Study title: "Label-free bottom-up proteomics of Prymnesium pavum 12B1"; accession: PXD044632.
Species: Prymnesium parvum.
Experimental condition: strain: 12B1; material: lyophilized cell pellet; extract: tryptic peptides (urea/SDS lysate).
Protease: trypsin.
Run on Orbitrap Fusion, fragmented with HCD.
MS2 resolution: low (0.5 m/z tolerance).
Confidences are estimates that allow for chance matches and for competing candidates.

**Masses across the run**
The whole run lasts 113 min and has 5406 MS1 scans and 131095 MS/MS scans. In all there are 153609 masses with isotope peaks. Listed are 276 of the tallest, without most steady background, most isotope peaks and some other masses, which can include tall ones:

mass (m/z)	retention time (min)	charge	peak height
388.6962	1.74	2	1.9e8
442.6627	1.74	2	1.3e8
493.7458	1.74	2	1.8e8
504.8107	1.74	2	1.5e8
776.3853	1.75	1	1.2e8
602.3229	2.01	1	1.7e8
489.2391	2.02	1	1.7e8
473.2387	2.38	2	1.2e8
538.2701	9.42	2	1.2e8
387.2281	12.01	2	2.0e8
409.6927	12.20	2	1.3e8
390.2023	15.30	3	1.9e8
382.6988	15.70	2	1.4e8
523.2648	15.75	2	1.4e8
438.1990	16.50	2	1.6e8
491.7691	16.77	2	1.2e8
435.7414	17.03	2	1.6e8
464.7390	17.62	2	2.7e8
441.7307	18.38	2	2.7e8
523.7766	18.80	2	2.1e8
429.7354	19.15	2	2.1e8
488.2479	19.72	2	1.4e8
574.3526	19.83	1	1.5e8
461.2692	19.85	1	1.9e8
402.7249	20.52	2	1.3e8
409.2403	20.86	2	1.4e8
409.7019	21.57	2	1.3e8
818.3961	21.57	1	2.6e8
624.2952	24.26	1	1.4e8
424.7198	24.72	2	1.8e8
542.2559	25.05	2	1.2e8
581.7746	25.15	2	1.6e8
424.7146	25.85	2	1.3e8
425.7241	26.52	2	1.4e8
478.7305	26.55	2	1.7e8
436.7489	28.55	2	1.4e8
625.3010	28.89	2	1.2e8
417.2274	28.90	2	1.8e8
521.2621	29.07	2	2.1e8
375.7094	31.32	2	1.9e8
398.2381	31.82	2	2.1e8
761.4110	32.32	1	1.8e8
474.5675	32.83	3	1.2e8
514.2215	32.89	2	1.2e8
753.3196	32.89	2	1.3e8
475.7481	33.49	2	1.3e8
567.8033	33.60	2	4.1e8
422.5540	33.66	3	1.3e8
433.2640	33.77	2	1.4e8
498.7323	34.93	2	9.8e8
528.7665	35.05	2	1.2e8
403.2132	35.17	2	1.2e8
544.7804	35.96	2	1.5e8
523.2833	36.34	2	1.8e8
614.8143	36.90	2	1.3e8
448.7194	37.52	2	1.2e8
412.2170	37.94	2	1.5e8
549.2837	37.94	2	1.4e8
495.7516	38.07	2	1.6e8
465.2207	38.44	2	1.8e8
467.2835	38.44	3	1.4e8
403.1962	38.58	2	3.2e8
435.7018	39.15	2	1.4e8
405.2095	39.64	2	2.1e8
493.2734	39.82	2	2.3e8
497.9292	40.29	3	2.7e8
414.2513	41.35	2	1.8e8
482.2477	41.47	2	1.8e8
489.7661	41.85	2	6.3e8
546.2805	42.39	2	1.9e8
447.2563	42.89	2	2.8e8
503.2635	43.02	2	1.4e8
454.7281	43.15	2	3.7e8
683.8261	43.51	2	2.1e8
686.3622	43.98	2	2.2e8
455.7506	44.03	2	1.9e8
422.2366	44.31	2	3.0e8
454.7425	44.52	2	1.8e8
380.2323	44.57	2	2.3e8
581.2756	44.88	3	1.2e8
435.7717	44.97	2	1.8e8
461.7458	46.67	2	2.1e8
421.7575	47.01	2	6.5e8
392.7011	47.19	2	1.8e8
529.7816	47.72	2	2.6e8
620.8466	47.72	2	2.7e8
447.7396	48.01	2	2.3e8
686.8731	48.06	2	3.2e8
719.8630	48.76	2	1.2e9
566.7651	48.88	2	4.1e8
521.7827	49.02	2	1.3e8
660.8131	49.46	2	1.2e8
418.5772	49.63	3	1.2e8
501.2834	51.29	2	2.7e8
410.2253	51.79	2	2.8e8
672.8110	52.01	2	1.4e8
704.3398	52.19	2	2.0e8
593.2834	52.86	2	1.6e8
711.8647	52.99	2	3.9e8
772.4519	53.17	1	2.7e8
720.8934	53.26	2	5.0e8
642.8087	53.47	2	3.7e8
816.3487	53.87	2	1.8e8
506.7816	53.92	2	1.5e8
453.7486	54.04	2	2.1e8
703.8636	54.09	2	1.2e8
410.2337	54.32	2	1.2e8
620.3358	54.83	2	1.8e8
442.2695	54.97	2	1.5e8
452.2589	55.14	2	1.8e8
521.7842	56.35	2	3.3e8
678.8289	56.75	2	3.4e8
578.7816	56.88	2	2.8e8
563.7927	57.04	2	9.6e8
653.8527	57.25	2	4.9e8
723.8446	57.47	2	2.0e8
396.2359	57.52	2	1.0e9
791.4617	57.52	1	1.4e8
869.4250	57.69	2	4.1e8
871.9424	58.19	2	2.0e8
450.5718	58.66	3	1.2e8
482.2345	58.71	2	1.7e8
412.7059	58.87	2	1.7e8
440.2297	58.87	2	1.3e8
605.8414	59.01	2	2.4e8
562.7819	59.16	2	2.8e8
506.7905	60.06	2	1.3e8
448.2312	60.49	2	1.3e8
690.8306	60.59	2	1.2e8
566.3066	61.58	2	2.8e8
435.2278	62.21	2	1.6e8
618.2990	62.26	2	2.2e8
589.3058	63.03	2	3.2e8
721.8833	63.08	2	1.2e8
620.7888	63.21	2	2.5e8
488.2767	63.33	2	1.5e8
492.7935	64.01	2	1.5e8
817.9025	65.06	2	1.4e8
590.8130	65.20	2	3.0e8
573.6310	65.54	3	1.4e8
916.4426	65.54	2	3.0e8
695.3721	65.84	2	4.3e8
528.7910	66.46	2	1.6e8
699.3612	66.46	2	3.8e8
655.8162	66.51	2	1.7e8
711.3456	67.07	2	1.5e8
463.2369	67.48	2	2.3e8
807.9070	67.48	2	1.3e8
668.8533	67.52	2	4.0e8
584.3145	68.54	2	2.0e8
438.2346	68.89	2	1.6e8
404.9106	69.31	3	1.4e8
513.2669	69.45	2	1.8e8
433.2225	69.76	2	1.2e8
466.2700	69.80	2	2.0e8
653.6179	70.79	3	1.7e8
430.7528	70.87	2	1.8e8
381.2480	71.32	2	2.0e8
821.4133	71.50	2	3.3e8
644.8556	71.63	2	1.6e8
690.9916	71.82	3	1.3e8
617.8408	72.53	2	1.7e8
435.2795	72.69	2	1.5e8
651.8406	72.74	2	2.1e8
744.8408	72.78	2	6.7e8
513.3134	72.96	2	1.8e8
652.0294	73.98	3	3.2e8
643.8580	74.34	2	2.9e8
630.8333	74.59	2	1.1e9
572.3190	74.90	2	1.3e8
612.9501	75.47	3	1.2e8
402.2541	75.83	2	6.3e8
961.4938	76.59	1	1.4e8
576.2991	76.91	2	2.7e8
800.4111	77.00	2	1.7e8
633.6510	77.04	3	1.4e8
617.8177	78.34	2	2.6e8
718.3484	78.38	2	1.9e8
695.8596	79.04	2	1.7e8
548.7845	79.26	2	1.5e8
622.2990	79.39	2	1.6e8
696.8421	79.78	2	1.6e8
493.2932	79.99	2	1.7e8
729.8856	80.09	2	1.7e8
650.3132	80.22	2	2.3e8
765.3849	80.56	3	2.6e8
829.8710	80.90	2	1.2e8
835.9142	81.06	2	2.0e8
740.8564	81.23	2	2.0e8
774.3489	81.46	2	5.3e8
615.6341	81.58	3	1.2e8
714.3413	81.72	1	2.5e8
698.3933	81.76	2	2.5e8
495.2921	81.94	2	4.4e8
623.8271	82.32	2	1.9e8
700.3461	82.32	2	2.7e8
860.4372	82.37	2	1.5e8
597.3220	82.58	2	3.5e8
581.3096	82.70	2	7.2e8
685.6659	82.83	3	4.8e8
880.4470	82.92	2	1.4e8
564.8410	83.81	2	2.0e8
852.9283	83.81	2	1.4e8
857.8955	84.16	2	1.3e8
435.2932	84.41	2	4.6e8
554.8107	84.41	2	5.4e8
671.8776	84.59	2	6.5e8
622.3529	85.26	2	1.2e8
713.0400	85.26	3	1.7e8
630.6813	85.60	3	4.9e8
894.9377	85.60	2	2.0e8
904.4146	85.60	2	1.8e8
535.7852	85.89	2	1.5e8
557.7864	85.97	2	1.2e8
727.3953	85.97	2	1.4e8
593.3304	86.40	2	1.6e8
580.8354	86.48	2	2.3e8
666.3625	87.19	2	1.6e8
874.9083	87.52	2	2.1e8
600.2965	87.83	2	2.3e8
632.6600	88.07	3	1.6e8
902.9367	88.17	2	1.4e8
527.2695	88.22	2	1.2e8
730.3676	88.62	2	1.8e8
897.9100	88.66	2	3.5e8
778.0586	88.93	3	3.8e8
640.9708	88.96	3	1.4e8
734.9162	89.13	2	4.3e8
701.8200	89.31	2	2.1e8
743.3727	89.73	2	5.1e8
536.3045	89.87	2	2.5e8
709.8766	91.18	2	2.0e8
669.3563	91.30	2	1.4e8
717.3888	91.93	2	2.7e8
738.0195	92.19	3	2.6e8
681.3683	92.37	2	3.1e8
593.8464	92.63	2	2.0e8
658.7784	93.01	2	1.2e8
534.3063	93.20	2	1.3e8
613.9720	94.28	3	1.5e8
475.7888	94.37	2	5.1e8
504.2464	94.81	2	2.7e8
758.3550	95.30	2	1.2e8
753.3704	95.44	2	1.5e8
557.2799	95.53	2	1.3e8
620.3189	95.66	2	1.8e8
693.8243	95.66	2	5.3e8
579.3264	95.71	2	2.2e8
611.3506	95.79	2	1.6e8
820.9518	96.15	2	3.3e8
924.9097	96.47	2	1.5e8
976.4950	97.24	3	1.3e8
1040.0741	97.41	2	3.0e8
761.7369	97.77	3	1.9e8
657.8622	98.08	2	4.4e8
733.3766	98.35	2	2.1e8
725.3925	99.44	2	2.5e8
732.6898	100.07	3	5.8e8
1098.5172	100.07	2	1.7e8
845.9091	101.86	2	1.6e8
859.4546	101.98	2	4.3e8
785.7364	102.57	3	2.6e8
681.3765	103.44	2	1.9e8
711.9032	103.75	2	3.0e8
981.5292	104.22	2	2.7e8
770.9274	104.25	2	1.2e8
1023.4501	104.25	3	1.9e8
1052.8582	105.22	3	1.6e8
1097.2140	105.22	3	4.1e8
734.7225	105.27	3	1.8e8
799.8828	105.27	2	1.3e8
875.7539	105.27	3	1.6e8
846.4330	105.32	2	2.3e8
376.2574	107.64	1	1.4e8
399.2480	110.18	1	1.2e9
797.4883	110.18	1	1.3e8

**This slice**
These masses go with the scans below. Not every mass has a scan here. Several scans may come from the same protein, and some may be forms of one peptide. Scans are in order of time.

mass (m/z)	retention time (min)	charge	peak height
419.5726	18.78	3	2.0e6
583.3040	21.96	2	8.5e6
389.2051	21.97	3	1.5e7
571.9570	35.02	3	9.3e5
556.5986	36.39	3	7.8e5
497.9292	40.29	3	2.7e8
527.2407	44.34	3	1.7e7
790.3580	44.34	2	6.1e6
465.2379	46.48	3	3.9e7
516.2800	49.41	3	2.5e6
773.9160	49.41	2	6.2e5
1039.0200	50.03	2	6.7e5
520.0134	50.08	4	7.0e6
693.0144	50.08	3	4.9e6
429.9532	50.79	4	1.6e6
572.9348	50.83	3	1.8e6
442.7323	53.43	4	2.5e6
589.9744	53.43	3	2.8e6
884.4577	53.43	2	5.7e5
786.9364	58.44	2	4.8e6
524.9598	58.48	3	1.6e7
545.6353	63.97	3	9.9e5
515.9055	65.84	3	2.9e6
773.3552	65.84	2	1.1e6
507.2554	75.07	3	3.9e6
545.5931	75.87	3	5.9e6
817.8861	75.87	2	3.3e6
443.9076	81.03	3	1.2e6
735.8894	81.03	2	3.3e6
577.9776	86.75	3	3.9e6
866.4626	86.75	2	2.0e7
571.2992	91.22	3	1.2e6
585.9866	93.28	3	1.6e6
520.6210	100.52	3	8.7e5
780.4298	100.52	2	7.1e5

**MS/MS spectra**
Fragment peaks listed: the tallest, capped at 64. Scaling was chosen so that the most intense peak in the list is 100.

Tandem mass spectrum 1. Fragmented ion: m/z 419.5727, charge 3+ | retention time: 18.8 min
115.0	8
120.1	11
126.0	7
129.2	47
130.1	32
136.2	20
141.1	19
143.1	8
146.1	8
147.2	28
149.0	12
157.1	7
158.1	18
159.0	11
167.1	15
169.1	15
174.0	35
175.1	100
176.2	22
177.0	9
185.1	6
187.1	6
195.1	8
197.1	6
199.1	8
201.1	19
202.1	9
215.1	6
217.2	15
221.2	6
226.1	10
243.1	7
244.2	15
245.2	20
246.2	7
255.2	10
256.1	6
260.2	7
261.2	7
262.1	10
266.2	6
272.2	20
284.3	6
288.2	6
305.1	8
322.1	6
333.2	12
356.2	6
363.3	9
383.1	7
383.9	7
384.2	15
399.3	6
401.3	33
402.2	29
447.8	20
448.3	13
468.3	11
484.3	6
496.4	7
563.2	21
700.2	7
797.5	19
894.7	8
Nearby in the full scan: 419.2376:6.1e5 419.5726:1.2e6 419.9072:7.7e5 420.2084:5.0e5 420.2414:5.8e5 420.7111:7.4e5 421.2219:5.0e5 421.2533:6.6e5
Annotated peaks: y1 +R (175.1), y2 +P (272.2), y8 (797.5), y8^2+ (399.3), y9 +P (894.7), y9^2+ (447.8), y10^2+ +P (496.4), b2 +PA (169.1), b3 +P (266.2), b4 +P (363.3), y1-H2O (157.1), y1-NH3 (158.1), y2-NH3 (255.2), a2 (141.1)
Proposed sequence: PAPPPPSAAAKPR
Probability correct: 99%

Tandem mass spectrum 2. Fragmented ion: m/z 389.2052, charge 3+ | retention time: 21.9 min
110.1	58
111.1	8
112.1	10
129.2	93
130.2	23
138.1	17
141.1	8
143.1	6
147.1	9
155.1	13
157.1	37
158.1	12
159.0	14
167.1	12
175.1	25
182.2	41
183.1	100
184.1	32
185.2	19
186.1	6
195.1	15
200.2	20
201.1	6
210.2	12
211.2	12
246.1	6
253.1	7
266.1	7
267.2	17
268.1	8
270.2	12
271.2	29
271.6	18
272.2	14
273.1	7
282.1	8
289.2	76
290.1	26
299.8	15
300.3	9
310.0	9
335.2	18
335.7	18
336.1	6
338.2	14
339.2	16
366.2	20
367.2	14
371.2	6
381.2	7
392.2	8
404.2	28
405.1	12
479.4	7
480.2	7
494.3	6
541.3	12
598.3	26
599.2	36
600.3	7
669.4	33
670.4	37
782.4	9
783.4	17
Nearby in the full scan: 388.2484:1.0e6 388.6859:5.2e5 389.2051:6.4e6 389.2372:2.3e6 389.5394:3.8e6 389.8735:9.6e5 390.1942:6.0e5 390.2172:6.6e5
Annotated peaks: y1 +R (175.1), y2 +N (289.2), y3 +D (404.2), y4 +H (541.3), y5 +G (598.3), y5^2+ (299.8), y6 +A (669.4), y6^2+ (335.7), y7 +L (782.4), b3^2+ +QVG (143.1), y1-H2O (157.1), b2-H2O (210.2), b2-NH3 (211.2), b3-H2O (267.2), b4-H2O (366.2), b5-H2O (479.4), a2 or y5^3+ (200.2), y2-H2O or y4^2+ (271.2), immonium H (110.1)
Proposed sequence: QVGVLAGHDNR
Probability correct: 99%

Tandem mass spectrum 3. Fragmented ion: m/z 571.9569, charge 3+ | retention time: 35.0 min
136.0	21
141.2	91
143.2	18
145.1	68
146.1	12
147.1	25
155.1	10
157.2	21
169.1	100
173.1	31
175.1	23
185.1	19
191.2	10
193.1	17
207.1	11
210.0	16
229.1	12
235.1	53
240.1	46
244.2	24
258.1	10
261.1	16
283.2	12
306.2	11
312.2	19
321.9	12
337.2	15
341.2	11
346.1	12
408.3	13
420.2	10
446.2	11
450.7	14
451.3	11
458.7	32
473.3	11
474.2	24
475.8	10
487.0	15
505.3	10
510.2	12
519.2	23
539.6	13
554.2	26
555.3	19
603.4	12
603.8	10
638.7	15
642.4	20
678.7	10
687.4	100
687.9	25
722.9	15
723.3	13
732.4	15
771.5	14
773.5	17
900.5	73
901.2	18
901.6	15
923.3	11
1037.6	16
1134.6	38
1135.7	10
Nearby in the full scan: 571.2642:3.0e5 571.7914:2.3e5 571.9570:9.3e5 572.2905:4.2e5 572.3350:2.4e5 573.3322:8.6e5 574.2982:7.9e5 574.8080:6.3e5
Annotated peaks: y1 +R (175.1), y6 (732.4), y8 +PA (900.5), y8^2+ (450.7), y9 +H (1037.6), y9^2+ (519.2), y10 +P (1134.6), y11^2+ +A (603.4), y12^2+ +A (638.7), y13^2+ +P (687.4), y13^3+ (458.7), y14^2+ +A (722.9), y15^2+ +P (771.5), b2 +TA (173.1), b4 +PA (341.2), y1-H2O (157.2), b2-H2O (155.1), a2 (145.1), y10 13C (1135.7)
Proposed sequence: TAPAPAAPHPASENLNR
Probability correct: 99%

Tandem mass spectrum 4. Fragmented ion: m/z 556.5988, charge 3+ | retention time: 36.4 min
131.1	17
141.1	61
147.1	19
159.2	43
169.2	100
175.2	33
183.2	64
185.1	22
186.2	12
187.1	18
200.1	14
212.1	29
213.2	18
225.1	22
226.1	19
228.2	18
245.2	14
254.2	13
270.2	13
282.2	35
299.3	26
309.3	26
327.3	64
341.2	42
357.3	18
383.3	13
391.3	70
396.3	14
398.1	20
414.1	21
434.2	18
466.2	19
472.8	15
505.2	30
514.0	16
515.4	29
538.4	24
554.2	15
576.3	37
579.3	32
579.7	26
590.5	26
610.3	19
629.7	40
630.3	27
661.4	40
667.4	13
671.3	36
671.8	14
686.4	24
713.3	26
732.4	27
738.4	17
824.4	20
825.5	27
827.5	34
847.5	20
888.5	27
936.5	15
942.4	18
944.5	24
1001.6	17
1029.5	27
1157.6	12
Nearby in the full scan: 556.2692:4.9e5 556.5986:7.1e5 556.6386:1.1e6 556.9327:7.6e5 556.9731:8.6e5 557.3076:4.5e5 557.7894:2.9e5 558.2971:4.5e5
Annotated peaks: y1 +R (175.2), y3 +C(+57.02)V (434.2), y4 +A (505.2), y5 +A (576.3), y6^2+ +H (357.3), y8 +GG (827.5), y9 +D (942.4), y10 +S (1029.5), y10^2+ (515.4), y12 +GA (1157.6), y12^2+ (579.3), y13^2+ +T (629.7), y14^2+ +L (686.4)
Proposed sequence: GAPALTGASDGGHAAC(+57.02)VR
Probability correct: 99%

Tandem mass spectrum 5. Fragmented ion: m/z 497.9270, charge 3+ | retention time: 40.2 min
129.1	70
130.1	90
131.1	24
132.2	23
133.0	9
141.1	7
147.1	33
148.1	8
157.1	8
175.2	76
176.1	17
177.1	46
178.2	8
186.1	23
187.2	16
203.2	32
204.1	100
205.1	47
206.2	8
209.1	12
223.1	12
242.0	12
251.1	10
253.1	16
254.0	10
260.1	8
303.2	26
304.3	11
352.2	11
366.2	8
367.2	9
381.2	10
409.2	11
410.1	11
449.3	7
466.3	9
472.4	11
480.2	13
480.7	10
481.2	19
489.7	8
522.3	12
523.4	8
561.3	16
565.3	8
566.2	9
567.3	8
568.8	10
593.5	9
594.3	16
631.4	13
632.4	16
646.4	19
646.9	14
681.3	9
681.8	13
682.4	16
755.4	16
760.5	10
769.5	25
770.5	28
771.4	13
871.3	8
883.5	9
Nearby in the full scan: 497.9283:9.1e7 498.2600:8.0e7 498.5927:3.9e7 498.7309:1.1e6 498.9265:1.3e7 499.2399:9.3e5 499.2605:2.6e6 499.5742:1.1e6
Annotated peaks: nothing assigned
Proposed sequence: no reliable match

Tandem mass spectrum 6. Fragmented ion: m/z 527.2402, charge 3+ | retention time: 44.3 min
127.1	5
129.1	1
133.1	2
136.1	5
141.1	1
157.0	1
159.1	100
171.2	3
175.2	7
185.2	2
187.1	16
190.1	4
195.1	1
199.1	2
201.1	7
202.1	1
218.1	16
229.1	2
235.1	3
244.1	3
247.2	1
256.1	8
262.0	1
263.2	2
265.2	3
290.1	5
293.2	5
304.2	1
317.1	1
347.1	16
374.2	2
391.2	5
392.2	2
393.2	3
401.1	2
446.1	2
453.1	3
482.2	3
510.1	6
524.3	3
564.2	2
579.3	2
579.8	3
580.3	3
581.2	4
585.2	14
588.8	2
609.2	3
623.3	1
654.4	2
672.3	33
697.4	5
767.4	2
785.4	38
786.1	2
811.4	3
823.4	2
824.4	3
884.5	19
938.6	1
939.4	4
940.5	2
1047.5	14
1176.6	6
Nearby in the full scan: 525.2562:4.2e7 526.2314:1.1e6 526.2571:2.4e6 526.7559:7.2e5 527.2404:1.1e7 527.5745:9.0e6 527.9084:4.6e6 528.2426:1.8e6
Annotated peaks: y1 +R (175.2), y2 +E (304.2), y3 +S (391.2), y5 +GH (585.2), y5^2+ (293.2), y6 +S (672.3), y7 +L (785.4), y7^2+ (393.2), y8 +V (884.5), y9 +Y (1047.5), y9^2+ (524.3), y10 +E (1176.6), y10^2+ (588.8), y12^2+ +GC(+57.02) (697.4), b2 +SV (187.1), b3 +G (244.1), y3-NH3 (374.2), y10-H2O^2+ (579.8), a2 (159.1), immonium Y (136.1)
Proposed sequence: SVGC(+57.02)EYVLSGHSER
Probability correct: 99%

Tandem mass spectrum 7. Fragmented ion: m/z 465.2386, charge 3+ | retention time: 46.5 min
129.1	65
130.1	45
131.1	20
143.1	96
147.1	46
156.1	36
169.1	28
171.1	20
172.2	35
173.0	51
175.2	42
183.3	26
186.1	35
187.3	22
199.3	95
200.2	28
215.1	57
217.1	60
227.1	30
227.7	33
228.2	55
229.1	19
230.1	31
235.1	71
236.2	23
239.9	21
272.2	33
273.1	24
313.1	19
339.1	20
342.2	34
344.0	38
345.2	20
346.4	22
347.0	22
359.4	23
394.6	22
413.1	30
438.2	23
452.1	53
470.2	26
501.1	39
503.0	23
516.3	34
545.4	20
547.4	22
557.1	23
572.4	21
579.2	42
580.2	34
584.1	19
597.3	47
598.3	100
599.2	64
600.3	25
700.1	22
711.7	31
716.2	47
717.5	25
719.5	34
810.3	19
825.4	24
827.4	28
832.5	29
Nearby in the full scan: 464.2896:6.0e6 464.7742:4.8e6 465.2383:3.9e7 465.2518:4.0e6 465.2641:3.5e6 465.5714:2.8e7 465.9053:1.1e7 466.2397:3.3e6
Annotated peaks: nothing assigned
Proposed sequence: no peptide assigned

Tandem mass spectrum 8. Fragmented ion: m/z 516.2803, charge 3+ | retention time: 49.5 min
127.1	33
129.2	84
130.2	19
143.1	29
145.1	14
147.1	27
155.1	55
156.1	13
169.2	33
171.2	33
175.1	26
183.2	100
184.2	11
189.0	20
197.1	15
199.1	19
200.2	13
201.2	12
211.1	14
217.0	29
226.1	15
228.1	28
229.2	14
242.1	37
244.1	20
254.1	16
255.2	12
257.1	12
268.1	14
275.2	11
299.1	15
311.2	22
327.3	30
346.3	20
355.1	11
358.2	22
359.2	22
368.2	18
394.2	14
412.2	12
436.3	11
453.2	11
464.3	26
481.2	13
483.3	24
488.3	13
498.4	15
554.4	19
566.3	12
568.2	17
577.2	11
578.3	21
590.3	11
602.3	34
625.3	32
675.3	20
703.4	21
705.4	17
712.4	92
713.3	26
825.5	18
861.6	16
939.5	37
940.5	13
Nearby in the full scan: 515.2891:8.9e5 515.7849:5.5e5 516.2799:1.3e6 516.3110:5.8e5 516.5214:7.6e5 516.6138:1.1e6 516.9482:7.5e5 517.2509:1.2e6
Annotated peaks: y1 +K (147.1), y2 +Q (275.2), y3 +A (346.3), y4 +H (483.3), y5 +A (554.4), y6 +A (625.3), y7 +S (712.4), y8 +I (825.5), y9 +N (939.5), b2 +SG (145.1), b3 +P (242.1), b4 +I (355.1), b5 +G (412.2), y1-H2O (129.2), b2-H2O (127.1), b5-H2O (394.2), b7-H2O (590.3), b11-H2O^2+ (488.3), y7 13C (713.3), y9 13C (940.5)
Proposed sequence: SGPIGPVNISAAHAQK
Probability correct: 99%

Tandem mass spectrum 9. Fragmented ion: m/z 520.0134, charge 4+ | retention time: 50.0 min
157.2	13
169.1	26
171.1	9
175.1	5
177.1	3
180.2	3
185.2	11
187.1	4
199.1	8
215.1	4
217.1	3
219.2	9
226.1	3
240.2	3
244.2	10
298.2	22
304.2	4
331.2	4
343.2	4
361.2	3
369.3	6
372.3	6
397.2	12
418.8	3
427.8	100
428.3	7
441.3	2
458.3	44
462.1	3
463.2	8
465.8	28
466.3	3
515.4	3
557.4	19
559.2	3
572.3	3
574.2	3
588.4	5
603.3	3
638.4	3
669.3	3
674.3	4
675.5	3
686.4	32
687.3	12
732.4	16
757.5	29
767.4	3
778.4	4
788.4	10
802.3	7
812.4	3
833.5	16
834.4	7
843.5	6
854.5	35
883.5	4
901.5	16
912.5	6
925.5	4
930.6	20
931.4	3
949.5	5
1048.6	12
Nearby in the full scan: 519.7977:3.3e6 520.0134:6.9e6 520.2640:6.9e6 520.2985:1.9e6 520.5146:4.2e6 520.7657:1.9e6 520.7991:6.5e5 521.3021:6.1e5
Annotated peaks: y2 +PK (244.2), y3 +K (372.3), y5 +SE (588.4), y7 +GS (732.4), y8 +T (833.5), y9 +P (930.6), y9^2+ (465.8), y10^2+ +V (515.4), b2 +VD (215.1), b4 +DK (458.3), b5 +T (559.2), b6 +D (674.3), b8 +GG (788.4), b9 +L (901.5), b10 +F (1048.6), y9-H2O (912.5), b4-NH3 (441.3), b9-H2O (883.5), a2 (187.1), y8 13C (834.4), y9 13C (931.4)
Proposed sequence: VDDKTDGGLFVPTGSSEKPK
Probability correct: 99%

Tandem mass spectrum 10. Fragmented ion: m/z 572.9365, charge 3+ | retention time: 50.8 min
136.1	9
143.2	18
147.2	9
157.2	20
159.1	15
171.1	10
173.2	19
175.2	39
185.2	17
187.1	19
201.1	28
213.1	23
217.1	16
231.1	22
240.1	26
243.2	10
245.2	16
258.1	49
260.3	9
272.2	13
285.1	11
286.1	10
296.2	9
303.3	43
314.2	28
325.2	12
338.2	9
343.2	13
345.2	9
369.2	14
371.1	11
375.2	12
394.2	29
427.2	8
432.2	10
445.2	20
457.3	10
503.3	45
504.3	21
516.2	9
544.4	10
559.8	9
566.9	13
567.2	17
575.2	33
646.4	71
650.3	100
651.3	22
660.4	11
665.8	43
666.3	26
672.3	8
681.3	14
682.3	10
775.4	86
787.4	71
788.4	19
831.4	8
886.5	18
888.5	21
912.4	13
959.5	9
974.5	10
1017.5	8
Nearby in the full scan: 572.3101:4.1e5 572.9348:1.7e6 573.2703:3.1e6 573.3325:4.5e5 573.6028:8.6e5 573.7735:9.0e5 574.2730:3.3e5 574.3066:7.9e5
Annotated peaks: y1 +R (175.2), y2 +Q (303.3), y3 +E (432.2), y4 +A (503.3), y5 +F (650.3), y6 +H (787.4), y7 +V (886.5), y8 +M (1017.5), y9^2+ +T (559.8), y11^2+ +PD (665.8), b7 (831.4), y1-H2O (157.2), b3-H2O (369.2), b8-H2O (912.4), a2 (231.1), a6 (672.3), precursor-H2O^3+ (567.2), y5 13C (651.3), y6 13C (788.4)
Proposed sequence: EEKPDTMVHFAEQR
Probability correct: 98%

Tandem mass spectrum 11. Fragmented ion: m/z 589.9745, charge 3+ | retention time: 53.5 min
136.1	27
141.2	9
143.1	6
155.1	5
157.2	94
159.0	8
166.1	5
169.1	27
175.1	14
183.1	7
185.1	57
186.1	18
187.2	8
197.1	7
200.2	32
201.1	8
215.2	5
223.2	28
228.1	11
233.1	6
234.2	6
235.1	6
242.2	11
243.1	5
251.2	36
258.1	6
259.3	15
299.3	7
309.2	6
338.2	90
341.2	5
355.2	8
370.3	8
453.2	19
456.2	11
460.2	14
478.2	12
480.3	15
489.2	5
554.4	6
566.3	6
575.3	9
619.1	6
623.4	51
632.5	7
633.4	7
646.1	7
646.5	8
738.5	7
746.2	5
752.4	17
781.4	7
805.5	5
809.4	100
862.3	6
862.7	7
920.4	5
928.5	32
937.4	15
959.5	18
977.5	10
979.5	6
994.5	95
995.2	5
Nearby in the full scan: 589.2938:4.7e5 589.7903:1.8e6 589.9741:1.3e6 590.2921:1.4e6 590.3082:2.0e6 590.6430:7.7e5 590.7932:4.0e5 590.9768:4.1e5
Annotated peaks: y4 (456.2), y5 +Y (619.1), y7 +SV (805.5), y8 +G (862.3), y9 +P (959.5), y9^2+ (480.3), b2 +NI (228.1), b3 +L (341.2), b4 +H (478.2), b5 +P (575.3), b7 +AY (809.4), b4-H2O (460.2), b11-H2O^2+ (566.3), a2 (200.2), a7 (781.4), immonium Y (136.1)
Proposed sequence: NILHPAYPGSVYHATK
Probability correct: 99%

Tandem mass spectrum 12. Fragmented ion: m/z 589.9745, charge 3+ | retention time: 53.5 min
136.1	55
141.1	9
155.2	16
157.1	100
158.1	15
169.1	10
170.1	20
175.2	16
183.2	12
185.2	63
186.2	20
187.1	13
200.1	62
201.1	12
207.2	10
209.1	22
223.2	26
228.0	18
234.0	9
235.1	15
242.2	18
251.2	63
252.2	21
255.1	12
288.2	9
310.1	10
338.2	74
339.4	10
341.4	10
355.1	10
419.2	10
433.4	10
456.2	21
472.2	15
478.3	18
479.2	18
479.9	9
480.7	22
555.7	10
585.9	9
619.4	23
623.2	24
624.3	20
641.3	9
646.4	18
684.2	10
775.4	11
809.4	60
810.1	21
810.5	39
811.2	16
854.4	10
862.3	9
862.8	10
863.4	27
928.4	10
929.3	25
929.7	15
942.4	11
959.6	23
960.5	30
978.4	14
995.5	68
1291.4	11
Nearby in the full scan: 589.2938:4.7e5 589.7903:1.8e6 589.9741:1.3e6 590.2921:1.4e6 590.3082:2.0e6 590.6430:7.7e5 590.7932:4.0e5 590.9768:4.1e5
The same precursor as scan 11 and at about the same time. The peaks in common include scan 11's b3, b4, b7, y4, y5, y8, y9 and y9^2+.
Annotated peaks: y4 (456.2), y5 +Y (619.4), y5^2+ (310.1), y8 +GSV (862.3), y9 +P (959.6), y9^2+ (480.7), b2 +NI (228.0), b3 +L (341.4), b4 +H (478.3), b6 +PA (646.4), b7 +Y (809.4), a2 (200.1), b5^2+ or y8^3+ (288.2), immonium Y (136.1)
Proposed sequence: NILHPAYPGSVYHATK
Probability correct: 99%

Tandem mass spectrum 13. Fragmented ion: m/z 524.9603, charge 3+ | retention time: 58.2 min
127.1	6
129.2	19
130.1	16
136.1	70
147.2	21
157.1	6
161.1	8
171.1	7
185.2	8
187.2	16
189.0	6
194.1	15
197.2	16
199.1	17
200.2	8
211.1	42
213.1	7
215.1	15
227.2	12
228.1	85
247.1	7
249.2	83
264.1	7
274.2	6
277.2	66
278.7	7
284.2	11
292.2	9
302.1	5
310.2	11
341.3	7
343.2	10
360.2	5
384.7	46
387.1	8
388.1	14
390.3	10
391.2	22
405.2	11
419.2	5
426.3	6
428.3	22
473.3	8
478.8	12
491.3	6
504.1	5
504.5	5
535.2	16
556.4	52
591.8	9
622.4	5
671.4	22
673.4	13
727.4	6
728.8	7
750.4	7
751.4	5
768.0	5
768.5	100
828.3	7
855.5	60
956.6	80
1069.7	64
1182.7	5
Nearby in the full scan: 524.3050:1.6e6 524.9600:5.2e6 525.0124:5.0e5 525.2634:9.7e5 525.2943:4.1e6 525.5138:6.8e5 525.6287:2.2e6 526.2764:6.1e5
Annotated peaks: y1 +K (147.2), y3 +PV (343.2), y5 +GR (556.4), y5^2+ (278.7), y6 +D (671.4), y7 +P (768.5), y7^2+ (384.7), y8 +S (855.5), y8^2+ (428.3), y9 +T (956.6), y9^2+ (478.8), y10 +L (1069.7), y10^2+ (535.2), y11 +I (1182.7), y11^2+ (591.8), y12^2+ +Y (673.4), b2 +VQ (228.1), b3 +Y (391.2), y1-H2O (129.2), y7-H2O (750.4), y8-H2O^2+ (419.2), b2-NH3 (211.1), immonium Y (136.1)
Proposed sequence: VQYILTSPDGRPVK
Probability correct: 99%

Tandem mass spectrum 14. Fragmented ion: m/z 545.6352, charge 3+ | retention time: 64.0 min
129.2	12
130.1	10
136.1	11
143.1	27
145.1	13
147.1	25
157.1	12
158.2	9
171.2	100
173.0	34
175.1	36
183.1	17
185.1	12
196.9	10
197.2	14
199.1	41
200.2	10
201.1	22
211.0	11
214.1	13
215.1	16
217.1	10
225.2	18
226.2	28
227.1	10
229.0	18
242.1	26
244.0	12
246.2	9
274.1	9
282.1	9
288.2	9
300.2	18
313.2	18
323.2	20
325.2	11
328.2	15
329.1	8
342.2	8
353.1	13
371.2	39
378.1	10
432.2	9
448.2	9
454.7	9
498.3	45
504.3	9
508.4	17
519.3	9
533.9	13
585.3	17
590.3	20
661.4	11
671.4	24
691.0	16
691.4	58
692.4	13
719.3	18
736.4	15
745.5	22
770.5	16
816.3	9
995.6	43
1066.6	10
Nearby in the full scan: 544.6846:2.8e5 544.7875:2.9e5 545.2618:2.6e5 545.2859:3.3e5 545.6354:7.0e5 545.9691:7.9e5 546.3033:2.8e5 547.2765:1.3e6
Annotated peaks: y1 +R (175.1), y2 +V (274.1), y3 +P (371.2), y4 +H (508.4), y5 +Y (671.4), y6 +V (770.5), y8 +PQ (995.6), y9 +A (1066.6), y9^2+ (533.9), b2 +VV (199.1), b3 +E (328.2), y1-H2O (157.1), a2 (171.2), a3 or y7^3+ (300.2), b5 or y8^2+ (498.3), immonium Y (136.1)
Proposed sequence: VVELGAAPQVYHPVR
Probability correct: 99%

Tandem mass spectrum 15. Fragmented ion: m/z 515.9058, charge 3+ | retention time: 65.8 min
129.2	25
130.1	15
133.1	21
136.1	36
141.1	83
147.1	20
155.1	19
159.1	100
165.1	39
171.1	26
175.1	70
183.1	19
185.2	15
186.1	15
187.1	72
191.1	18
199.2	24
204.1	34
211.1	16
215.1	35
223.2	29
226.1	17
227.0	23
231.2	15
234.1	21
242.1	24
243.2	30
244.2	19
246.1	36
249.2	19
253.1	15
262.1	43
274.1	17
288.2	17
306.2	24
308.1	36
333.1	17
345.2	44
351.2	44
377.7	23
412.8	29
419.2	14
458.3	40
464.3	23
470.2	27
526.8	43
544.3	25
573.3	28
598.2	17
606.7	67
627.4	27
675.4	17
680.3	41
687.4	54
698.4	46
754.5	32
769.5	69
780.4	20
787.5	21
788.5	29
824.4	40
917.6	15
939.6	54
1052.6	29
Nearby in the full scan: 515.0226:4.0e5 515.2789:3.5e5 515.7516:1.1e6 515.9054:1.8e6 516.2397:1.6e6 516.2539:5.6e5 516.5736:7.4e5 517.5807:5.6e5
Annotated peaks: y1 +R (175.1), y2 +V (274.1), y3 +A (345.2), y4 +I (458.3), y5 +D (573.3), y6 +N (687.4), y7 +H (824.4), y7^2+ (412.8), y8 +D (939.6), y8^2+ (470.2), y9 +I (1052.6), y9^2+ (526.8), y10^2+ +C(+57.02) (606.7), y11^2+ +F (680.3), b2 +GE (187.1), a2 (159.1), a3 (306.2)
Proposed sequence: GEFC(+57.02)IDHNDIAVR
Probability correct: 99%

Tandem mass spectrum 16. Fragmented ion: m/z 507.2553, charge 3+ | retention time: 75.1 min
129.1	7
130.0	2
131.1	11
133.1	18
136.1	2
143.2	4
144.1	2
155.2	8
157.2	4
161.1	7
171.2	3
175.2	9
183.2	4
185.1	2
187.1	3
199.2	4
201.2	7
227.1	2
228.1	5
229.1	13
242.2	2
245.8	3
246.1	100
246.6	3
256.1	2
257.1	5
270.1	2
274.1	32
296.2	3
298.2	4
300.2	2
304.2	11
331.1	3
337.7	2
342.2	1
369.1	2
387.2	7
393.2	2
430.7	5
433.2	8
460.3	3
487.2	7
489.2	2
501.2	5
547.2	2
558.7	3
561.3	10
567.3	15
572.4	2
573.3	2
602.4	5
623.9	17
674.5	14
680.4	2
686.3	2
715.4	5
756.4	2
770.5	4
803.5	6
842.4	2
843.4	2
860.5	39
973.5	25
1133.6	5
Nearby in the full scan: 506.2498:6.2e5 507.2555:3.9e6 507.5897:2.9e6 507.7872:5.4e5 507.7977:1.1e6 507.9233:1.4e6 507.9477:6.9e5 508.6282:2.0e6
Annotated peaks: y1 +R (175.2), y2 +E (304.2), y3 +E (433.2), y4 +K (561.3), y5 +L (674.5), y5^2+ (337.7), y6 +E (803.5), y7 +G (860.5), y7^2+ (430.7), y8 +I (973.5), y8^2+ (487.2), y9 +C(+57.02) (1133.6), y9^2+ (567.3), y10^2+ +L (623.9), b2 +C(+57.02)I (274.1), b3 +L (387.2), b4 +C(+57.02) (547.2), y1-H2O (157.2), a1 (133.1), a2 (246.1)
Proposed sequence: C(+57.02)ILC(+57.02)IGELKEER
Probability correct: 99%

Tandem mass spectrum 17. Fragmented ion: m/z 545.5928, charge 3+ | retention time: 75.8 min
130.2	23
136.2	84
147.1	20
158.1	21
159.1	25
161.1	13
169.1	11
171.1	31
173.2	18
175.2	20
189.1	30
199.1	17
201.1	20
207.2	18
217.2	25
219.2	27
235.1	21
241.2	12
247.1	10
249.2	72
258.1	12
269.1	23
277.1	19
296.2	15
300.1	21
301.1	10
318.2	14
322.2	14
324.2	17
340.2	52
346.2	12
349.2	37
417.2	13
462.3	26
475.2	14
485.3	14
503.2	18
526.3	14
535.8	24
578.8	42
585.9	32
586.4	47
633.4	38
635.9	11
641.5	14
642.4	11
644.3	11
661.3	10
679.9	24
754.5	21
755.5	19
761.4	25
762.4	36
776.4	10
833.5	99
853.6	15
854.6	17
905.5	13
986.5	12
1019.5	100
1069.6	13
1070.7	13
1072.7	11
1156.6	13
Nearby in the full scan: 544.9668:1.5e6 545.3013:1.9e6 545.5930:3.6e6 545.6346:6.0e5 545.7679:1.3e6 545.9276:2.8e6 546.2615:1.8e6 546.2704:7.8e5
Annotated peaks: y1 +R (175.2), y3 +SS (349.2), y4 +L (462.3), y6 +GN (633.4), y7 +E (762.4), y8 +A (833.5), y8^2+ (417.2), y9 +W (1019.5), y10 +H (1156.6), y10^2+ (578.8), y12^2+ +AM (679.9), y13^2+ +Y (761.4), b2 +IY (277.1), y1-NH3 (158.1), a2 (249.2), y11^2+ or b11^2+ (644.3), immonium Y (136.2), immonium W (159.1)
Proposed sequence: IYAMHWAEGNLSSR
Probability correct: 99%

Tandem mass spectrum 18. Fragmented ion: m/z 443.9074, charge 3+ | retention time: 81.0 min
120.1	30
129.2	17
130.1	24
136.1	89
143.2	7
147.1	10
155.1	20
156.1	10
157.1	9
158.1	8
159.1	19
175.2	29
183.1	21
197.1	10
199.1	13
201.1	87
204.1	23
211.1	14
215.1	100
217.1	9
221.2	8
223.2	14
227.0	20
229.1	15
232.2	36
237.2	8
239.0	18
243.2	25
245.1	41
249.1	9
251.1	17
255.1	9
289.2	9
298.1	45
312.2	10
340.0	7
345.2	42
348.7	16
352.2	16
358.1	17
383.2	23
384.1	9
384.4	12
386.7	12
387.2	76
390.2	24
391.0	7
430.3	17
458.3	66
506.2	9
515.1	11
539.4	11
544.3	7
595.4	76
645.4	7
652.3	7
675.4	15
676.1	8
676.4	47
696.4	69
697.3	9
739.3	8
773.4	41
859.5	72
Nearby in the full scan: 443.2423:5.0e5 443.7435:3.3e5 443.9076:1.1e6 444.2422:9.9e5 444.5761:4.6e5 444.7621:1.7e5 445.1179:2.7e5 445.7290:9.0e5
Annotated peaks: y1 +R (175.2), y2 +G (232.2), y3 +I (345.2), y4 +L (458.3), y5 +H (595.4), y5^2+ (298.1), y6 +T (696.4), y6^2+ (348.7), y7 +Y (859.5), y7^2+ (430.3), y9^2+ +DI (544.3), b2 +LE (243.2), b3 +D (358.1), a2 or y2-NH3 (215.1), immonium Y (136.1), y6 13C (697.3)
Proposed sequence: LEDIYTHLIGR
Probability correct: 99%

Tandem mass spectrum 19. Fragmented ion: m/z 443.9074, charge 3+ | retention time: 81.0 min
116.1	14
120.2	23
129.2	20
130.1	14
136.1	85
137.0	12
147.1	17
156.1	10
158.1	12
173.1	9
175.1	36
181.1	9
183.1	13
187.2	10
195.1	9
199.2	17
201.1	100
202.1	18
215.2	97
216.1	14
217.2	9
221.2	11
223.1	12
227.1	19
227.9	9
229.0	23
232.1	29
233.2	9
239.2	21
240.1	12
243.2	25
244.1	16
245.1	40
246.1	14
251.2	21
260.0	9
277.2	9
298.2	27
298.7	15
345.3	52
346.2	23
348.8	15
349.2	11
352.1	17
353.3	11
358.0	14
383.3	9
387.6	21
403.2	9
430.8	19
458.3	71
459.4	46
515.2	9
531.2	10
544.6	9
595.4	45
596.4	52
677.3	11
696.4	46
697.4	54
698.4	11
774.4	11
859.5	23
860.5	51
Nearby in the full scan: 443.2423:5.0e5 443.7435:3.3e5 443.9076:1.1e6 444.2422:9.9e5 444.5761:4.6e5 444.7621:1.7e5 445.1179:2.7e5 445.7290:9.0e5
The same precursor as scan 18 and at about the same time. Shared peaks include scan 18's y2, y3, y4, y5, y5^2+, y6, y6^2+ and y7.
Annotated peaks: y1 +R (175.1), y2 +G (232.1), y3 +I (345.3), y4 +L (458.3), y5 +H (595.4), y5^2+ (298.2), y6 +T (696.4), y6^2+ (348.8), y7 +Y (859.5), b2 +LE (243.2), y1-NH3 (158.1), a2 (215.2), immonium Y (136.1)
Proposed sequence: LEDIYTHLIGR
Probability correct: 99%

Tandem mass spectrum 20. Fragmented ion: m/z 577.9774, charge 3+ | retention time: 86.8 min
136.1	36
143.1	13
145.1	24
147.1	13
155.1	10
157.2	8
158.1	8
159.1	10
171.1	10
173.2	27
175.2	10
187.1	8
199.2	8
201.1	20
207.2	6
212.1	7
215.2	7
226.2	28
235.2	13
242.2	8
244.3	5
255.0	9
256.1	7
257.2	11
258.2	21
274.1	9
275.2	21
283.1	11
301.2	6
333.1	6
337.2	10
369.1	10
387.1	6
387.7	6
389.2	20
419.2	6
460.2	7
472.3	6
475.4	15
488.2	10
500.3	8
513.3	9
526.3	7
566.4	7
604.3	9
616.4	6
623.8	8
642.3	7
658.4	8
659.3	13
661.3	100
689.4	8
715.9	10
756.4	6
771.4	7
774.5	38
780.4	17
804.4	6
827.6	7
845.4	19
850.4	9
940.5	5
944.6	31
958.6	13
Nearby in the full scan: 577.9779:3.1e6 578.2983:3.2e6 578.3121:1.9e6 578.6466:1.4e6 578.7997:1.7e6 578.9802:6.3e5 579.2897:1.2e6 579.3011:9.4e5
Annotated peaks: y1 +K (147.1), y2 +Q (275.2), y4 +SI (475.4), y5 +E (604.3), y6 +G (661.3), y7 +L (774.5), y7^2+ (387.7), y9 +GL (944.6), y14^2+ (780.4), b2 +AT (173.2), b3 +Q (301.2), b5 +PQ (526.3), b6 +Y (689.4), b8 +VG (845.4), b9 +L (958.6), y2-H2O (257.2), y2-NH3 (258.2), y7-H2O (756.4), y10-H2O^2+ (513.3), b2-H2O (155.1), b3-H2O (283.1), b9-H2O (940.5), a2 (145.1), immonium Y (136.1)
Proposed sequence: ATQPQYVGLLGESIQK
Probability correct: 99%

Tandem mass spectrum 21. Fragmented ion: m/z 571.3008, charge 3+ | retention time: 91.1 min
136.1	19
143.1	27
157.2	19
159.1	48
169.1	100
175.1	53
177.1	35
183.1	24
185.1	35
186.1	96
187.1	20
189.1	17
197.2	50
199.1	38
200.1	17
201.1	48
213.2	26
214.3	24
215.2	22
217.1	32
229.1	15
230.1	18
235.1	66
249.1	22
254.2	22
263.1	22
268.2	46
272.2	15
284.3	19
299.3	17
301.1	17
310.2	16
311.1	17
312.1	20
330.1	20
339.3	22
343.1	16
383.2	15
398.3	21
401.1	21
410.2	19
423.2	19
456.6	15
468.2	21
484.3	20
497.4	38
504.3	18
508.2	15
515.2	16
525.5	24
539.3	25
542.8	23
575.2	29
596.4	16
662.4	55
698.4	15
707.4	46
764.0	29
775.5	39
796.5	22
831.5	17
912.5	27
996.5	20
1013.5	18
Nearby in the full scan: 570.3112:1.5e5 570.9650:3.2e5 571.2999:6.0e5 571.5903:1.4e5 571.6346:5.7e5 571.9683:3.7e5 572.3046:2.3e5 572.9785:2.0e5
Annotated peaks: y1 +R (175.1), y4 +LSE (504.3), y5 +A (575.2), y6 +S (662.4), y7 +L (775.5), y8 +H (912.5), y9 +T (1013.5), y10^2+ +A (542.8), y13^2+ +SEL (707.4), y14^2+ +L (764.0), b2 +GQ (186.1), b3 +L (299.3), b5 +SE (515.2), y1-H2O (157.2), y9-NH3 (996.5), b2-NH3 (169.1)
Proposed sequence: GQLSELATHLSALSER
Probability correct: 99%

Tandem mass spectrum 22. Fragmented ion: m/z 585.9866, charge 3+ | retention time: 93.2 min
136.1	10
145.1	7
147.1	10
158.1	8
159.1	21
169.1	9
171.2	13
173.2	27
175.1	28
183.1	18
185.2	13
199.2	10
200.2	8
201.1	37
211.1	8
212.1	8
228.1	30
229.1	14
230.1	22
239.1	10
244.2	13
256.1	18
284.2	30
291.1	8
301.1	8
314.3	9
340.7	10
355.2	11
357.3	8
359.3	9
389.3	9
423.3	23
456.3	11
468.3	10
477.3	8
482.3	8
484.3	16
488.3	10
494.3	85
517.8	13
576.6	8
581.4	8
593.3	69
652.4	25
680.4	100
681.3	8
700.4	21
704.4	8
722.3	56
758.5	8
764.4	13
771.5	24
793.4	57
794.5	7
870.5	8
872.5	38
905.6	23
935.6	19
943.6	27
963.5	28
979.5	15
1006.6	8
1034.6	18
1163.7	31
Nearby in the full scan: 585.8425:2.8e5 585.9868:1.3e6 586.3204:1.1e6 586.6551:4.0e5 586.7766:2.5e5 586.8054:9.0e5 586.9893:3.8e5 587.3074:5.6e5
Annotated peaks: y1 +R (175.1), y3 +TF (423.3), y4 +A (494.3), y5 +V (593.3), y6 +E (722.3), y7 +A (793.4), y8 +W (979.5), y13^2+ (764.4), b4 (484.3), b5 +P (581.4), b5^2+ (291.1), b6 +V (680.4), b6^2+ (340.7), b7^2+ +P (389.3), b8 +W (963.5), b8^2+ (482.3), b9 +A (1034.6), b9^2+ (517.8), b10 +E (1163.7), y1-NH3 (158.1), y6-H2O (704.4), b2-H2O (211.1), a2 (201.1), a4 (456.3), a6 (652.4), immonium W (159.1), b6 13C (681.3), y7 13C (794.5)
Proposed sequence: VEVRPVPWAEVATFR
Probability correct: 99%

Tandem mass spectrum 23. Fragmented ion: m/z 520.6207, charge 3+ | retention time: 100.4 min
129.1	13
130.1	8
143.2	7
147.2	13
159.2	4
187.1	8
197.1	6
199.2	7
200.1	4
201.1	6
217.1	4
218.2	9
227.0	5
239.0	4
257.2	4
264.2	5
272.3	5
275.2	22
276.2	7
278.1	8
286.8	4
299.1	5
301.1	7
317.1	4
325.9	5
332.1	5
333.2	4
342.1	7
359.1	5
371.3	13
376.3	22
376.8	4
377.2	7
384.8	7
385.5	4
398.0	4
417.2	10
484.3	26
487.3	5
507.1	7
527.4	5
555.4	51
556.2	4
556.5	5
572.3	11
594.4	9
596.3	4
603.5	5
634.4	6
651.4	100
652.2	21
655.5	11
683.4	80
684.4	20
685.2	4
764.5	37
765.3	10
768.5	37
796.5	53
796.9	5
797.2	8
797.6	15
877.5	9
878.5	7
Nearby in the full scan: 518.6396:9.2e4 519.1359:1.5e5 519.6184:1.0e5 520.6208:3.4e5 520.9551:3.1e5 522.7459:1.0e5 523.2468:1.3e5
Annotated peaks: y1 +K (147.2), y2 +A (218.2), y3 +G (275.2), y4 +T (376.3), y6 +SM (594.4), y7 +G (651.4), y8 +I (764.5), y9 +L (877.5), b3 +VRD (371.3), b4 +L (484.3), b5 +A (555.4), b6 +Q (683.4), b7 +L (796.5), y3-H2O (257.2), a6 (655.5), b5 13C (556.2), y7 13C (652.2), b6 13C (684.4), y8 13C (765.3)
Proposed sequence: VRDLAQLIGSMTGAK
Probability correct: 99%

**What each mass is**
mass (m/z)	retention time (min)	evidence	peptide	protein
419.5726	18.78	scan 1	PAPPPPSAAAKPR	Cysteinyl-tRNA ligase anticodon binding domain-containing protein (A0AB34IW13)
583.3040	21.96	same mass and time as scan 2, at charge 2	QVGVLAGHDNR	Guanine nucleotide-binding protein subunit beta (A0AB34J882)
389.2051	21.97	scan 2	QVGVLAGHDNR	Guanine nucleotide-binding protein subunit beta (A0AB34J882)
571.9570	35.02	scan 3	TAPAPAAPHPASENLNR	CSC1/OSCA1-like 7TM region domain-containing protein (A0AB34KCC9)
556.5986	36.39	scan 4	GAPALTGASDGGHAAC(+57.02)VR	Uncharacterized protein (A0AB34ISP5)
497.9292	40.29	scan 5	unlabelled	-
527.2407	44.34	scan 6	SVGC(+57.02)EYVLSGHSER	Triosephosphate isomerase (A0AB34J5P9)
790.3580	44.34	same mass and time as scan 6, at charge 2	SVGC(+57.02)EYVLSGHSER	Triosephosphate isomerase (A0AB34J5P9)
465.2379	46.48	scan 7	unlabelled	-
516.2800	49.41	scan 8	SGPIGPVNISAAHAQK	Cysteinyl-tRNA ligase anticodon binding domain-containing protein (A0AB34IW13)
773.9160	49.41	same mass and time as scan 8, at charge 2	SGPIGPVNISAAHAQK	Cysteinyl-tRNA ligase anticodon binding domain-containing protein (A0AB34IW13)
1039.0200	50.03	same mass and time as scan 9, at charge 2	VDDKTDGGLFVPTGSSEKPK	20 kDa chaperonin, chloroplastic (A0AB34IG45)
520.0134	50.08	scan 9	VDDKTDGGLFVPTGSSEKPK	20 kDa chaperonin, chloroplastic (A0AB34IG45)
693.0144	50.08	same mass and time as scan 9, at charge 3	VDDKTDGGLFVPTGSSEKPK	20 kDa chaperonin, chloroplastic (A0AB34IG45)
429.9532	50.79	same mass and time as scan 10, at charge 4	EEKPDTMVHFAEQR	NAD-dependent epimerase/dehydratase domain-containing protein (A0AB34ID10)
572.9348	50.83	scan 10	EEKPDTMVHFAEQR	NAD-dependent epimerase/dehydratase domain-containing protein (A0AB34ID10)
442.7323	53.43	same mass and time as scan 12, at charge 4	NILHPAYPGSVYHATK	NAD-dependent epimerase/dehydratase domain-containing protein (A0AB34ID10)
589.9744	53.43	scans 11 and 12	NILHPAYPGSVYHATK	NAD-dependent epimerase/dehydratase domain-containing protein (A0AB34ID10)
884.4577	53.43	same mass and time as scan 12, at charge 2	NILHPAYPGSVYHATK	NAD-dependent epimerase/dehydratase domain-containing protein (A0AB34ID10)
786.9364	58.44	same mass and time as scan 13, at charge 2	VQYILTSPDGRPVK	Uncharacterized protein (A0AB34JZH5)
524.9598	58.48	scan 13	VQYILTSPDGRPVK	Uncharacterized protein (A0AB34JZH5)
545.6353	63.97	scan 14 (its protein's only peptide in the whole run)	VVELGAAPQVYHPVR	EGF-like domain-containing protein (A0AB34J1P9) (rests on one peptide)
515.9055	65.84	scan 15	GEFC(+57.02)IDHNDIAVR	NAD(P) transhydrogenase, mitochondrial (A0AB34JNV4)
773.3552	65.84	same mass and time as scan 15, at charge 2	GEFC(+57.02)IDHNDIAVR	NAD(P) transhydrogenase, mitochondrial (A0AB34JNV4)
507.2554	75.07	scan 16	C(+57.02)ILC(+57.02)IGELKEER	Triosephosphate isomerase (A0AB34J5P9)
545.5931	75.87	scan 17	IYAMHWAEGNLSSR	Guanine nucleotide-binding protein subunit beta (A0AB34J882)
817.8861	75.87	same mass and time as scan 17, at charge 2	IYAMHWAEGNLSSR	Guanine nucleotide-binding protein subunit beta (A0AB34J882)
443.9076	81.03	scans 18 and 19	LEDIYTHLIGR	Cysteinyl-tRNA ligase anticodon binding domain-containing protein (A0AB34IW13)
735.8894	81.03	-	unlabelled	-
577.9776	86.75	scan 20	ATQPQYVGLLGESIQK	Beta-adaptin appendage C-terminal subdomain domain-containing protein (A0AB34IUV0)
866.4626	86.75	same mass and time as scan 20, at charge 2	ATQPQYVGLLGESIQK	Beta-adaptin appendage C-terminal subdomain domain-containing protein (A0AB34IUV0)
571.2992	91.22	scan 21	GQLSELATHLSALSER	TRPM SLOG domain-containing protein (A0AB34J7U3)
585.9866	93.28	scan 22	VEVRPVPWAEVATFR	Branched-chain-amino-acid transaminase (A0AB34K0Y0)
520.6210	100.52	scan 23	VRDLAQLIGSMTGAK	NAD-dependent epimerase/dehydratase domain-containing protein (A0AB34ID10)
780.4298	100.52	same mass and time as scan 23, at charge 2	VRDLAQLIGSMTGAK	NAD-dependent epimerase/dehydratase domain-containing protein (A0AB34ID10)

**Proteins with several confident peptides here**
- Scans 1, 8, 18 and 19: 3 peptides of Cysteinyl-tRNA ligase anticodon binding domain-containing protein (AB1Y20_007417, A0AB34IW13). These scans cover residues 374-384, 575-587 and 721-736 of its 961 residues.
- Scans 2 and 17: 2 peptides of Guanine nucleotide-binding protein subunit beta (AB1Y20_002127, A0AB34J882). These scans cover residues 51-64 and 300-310 of its 336 residues.
- Scans 6 and 16: 2 peptides of Triosephosphate isomerase (AB1Y20_005136, A0AB34J5P9). These scans cover residues 116-129 and 154-165 of its 283 residues.
- Scans 10, 11, 12 and 23: 3 peptides of NAD-dependent epimerase/dehydratase domain-containing protein (AB1Y20_016626, A0AB34ID10). These scans cover residues 138-151, 224-239 and 354-368 of its 454 residues.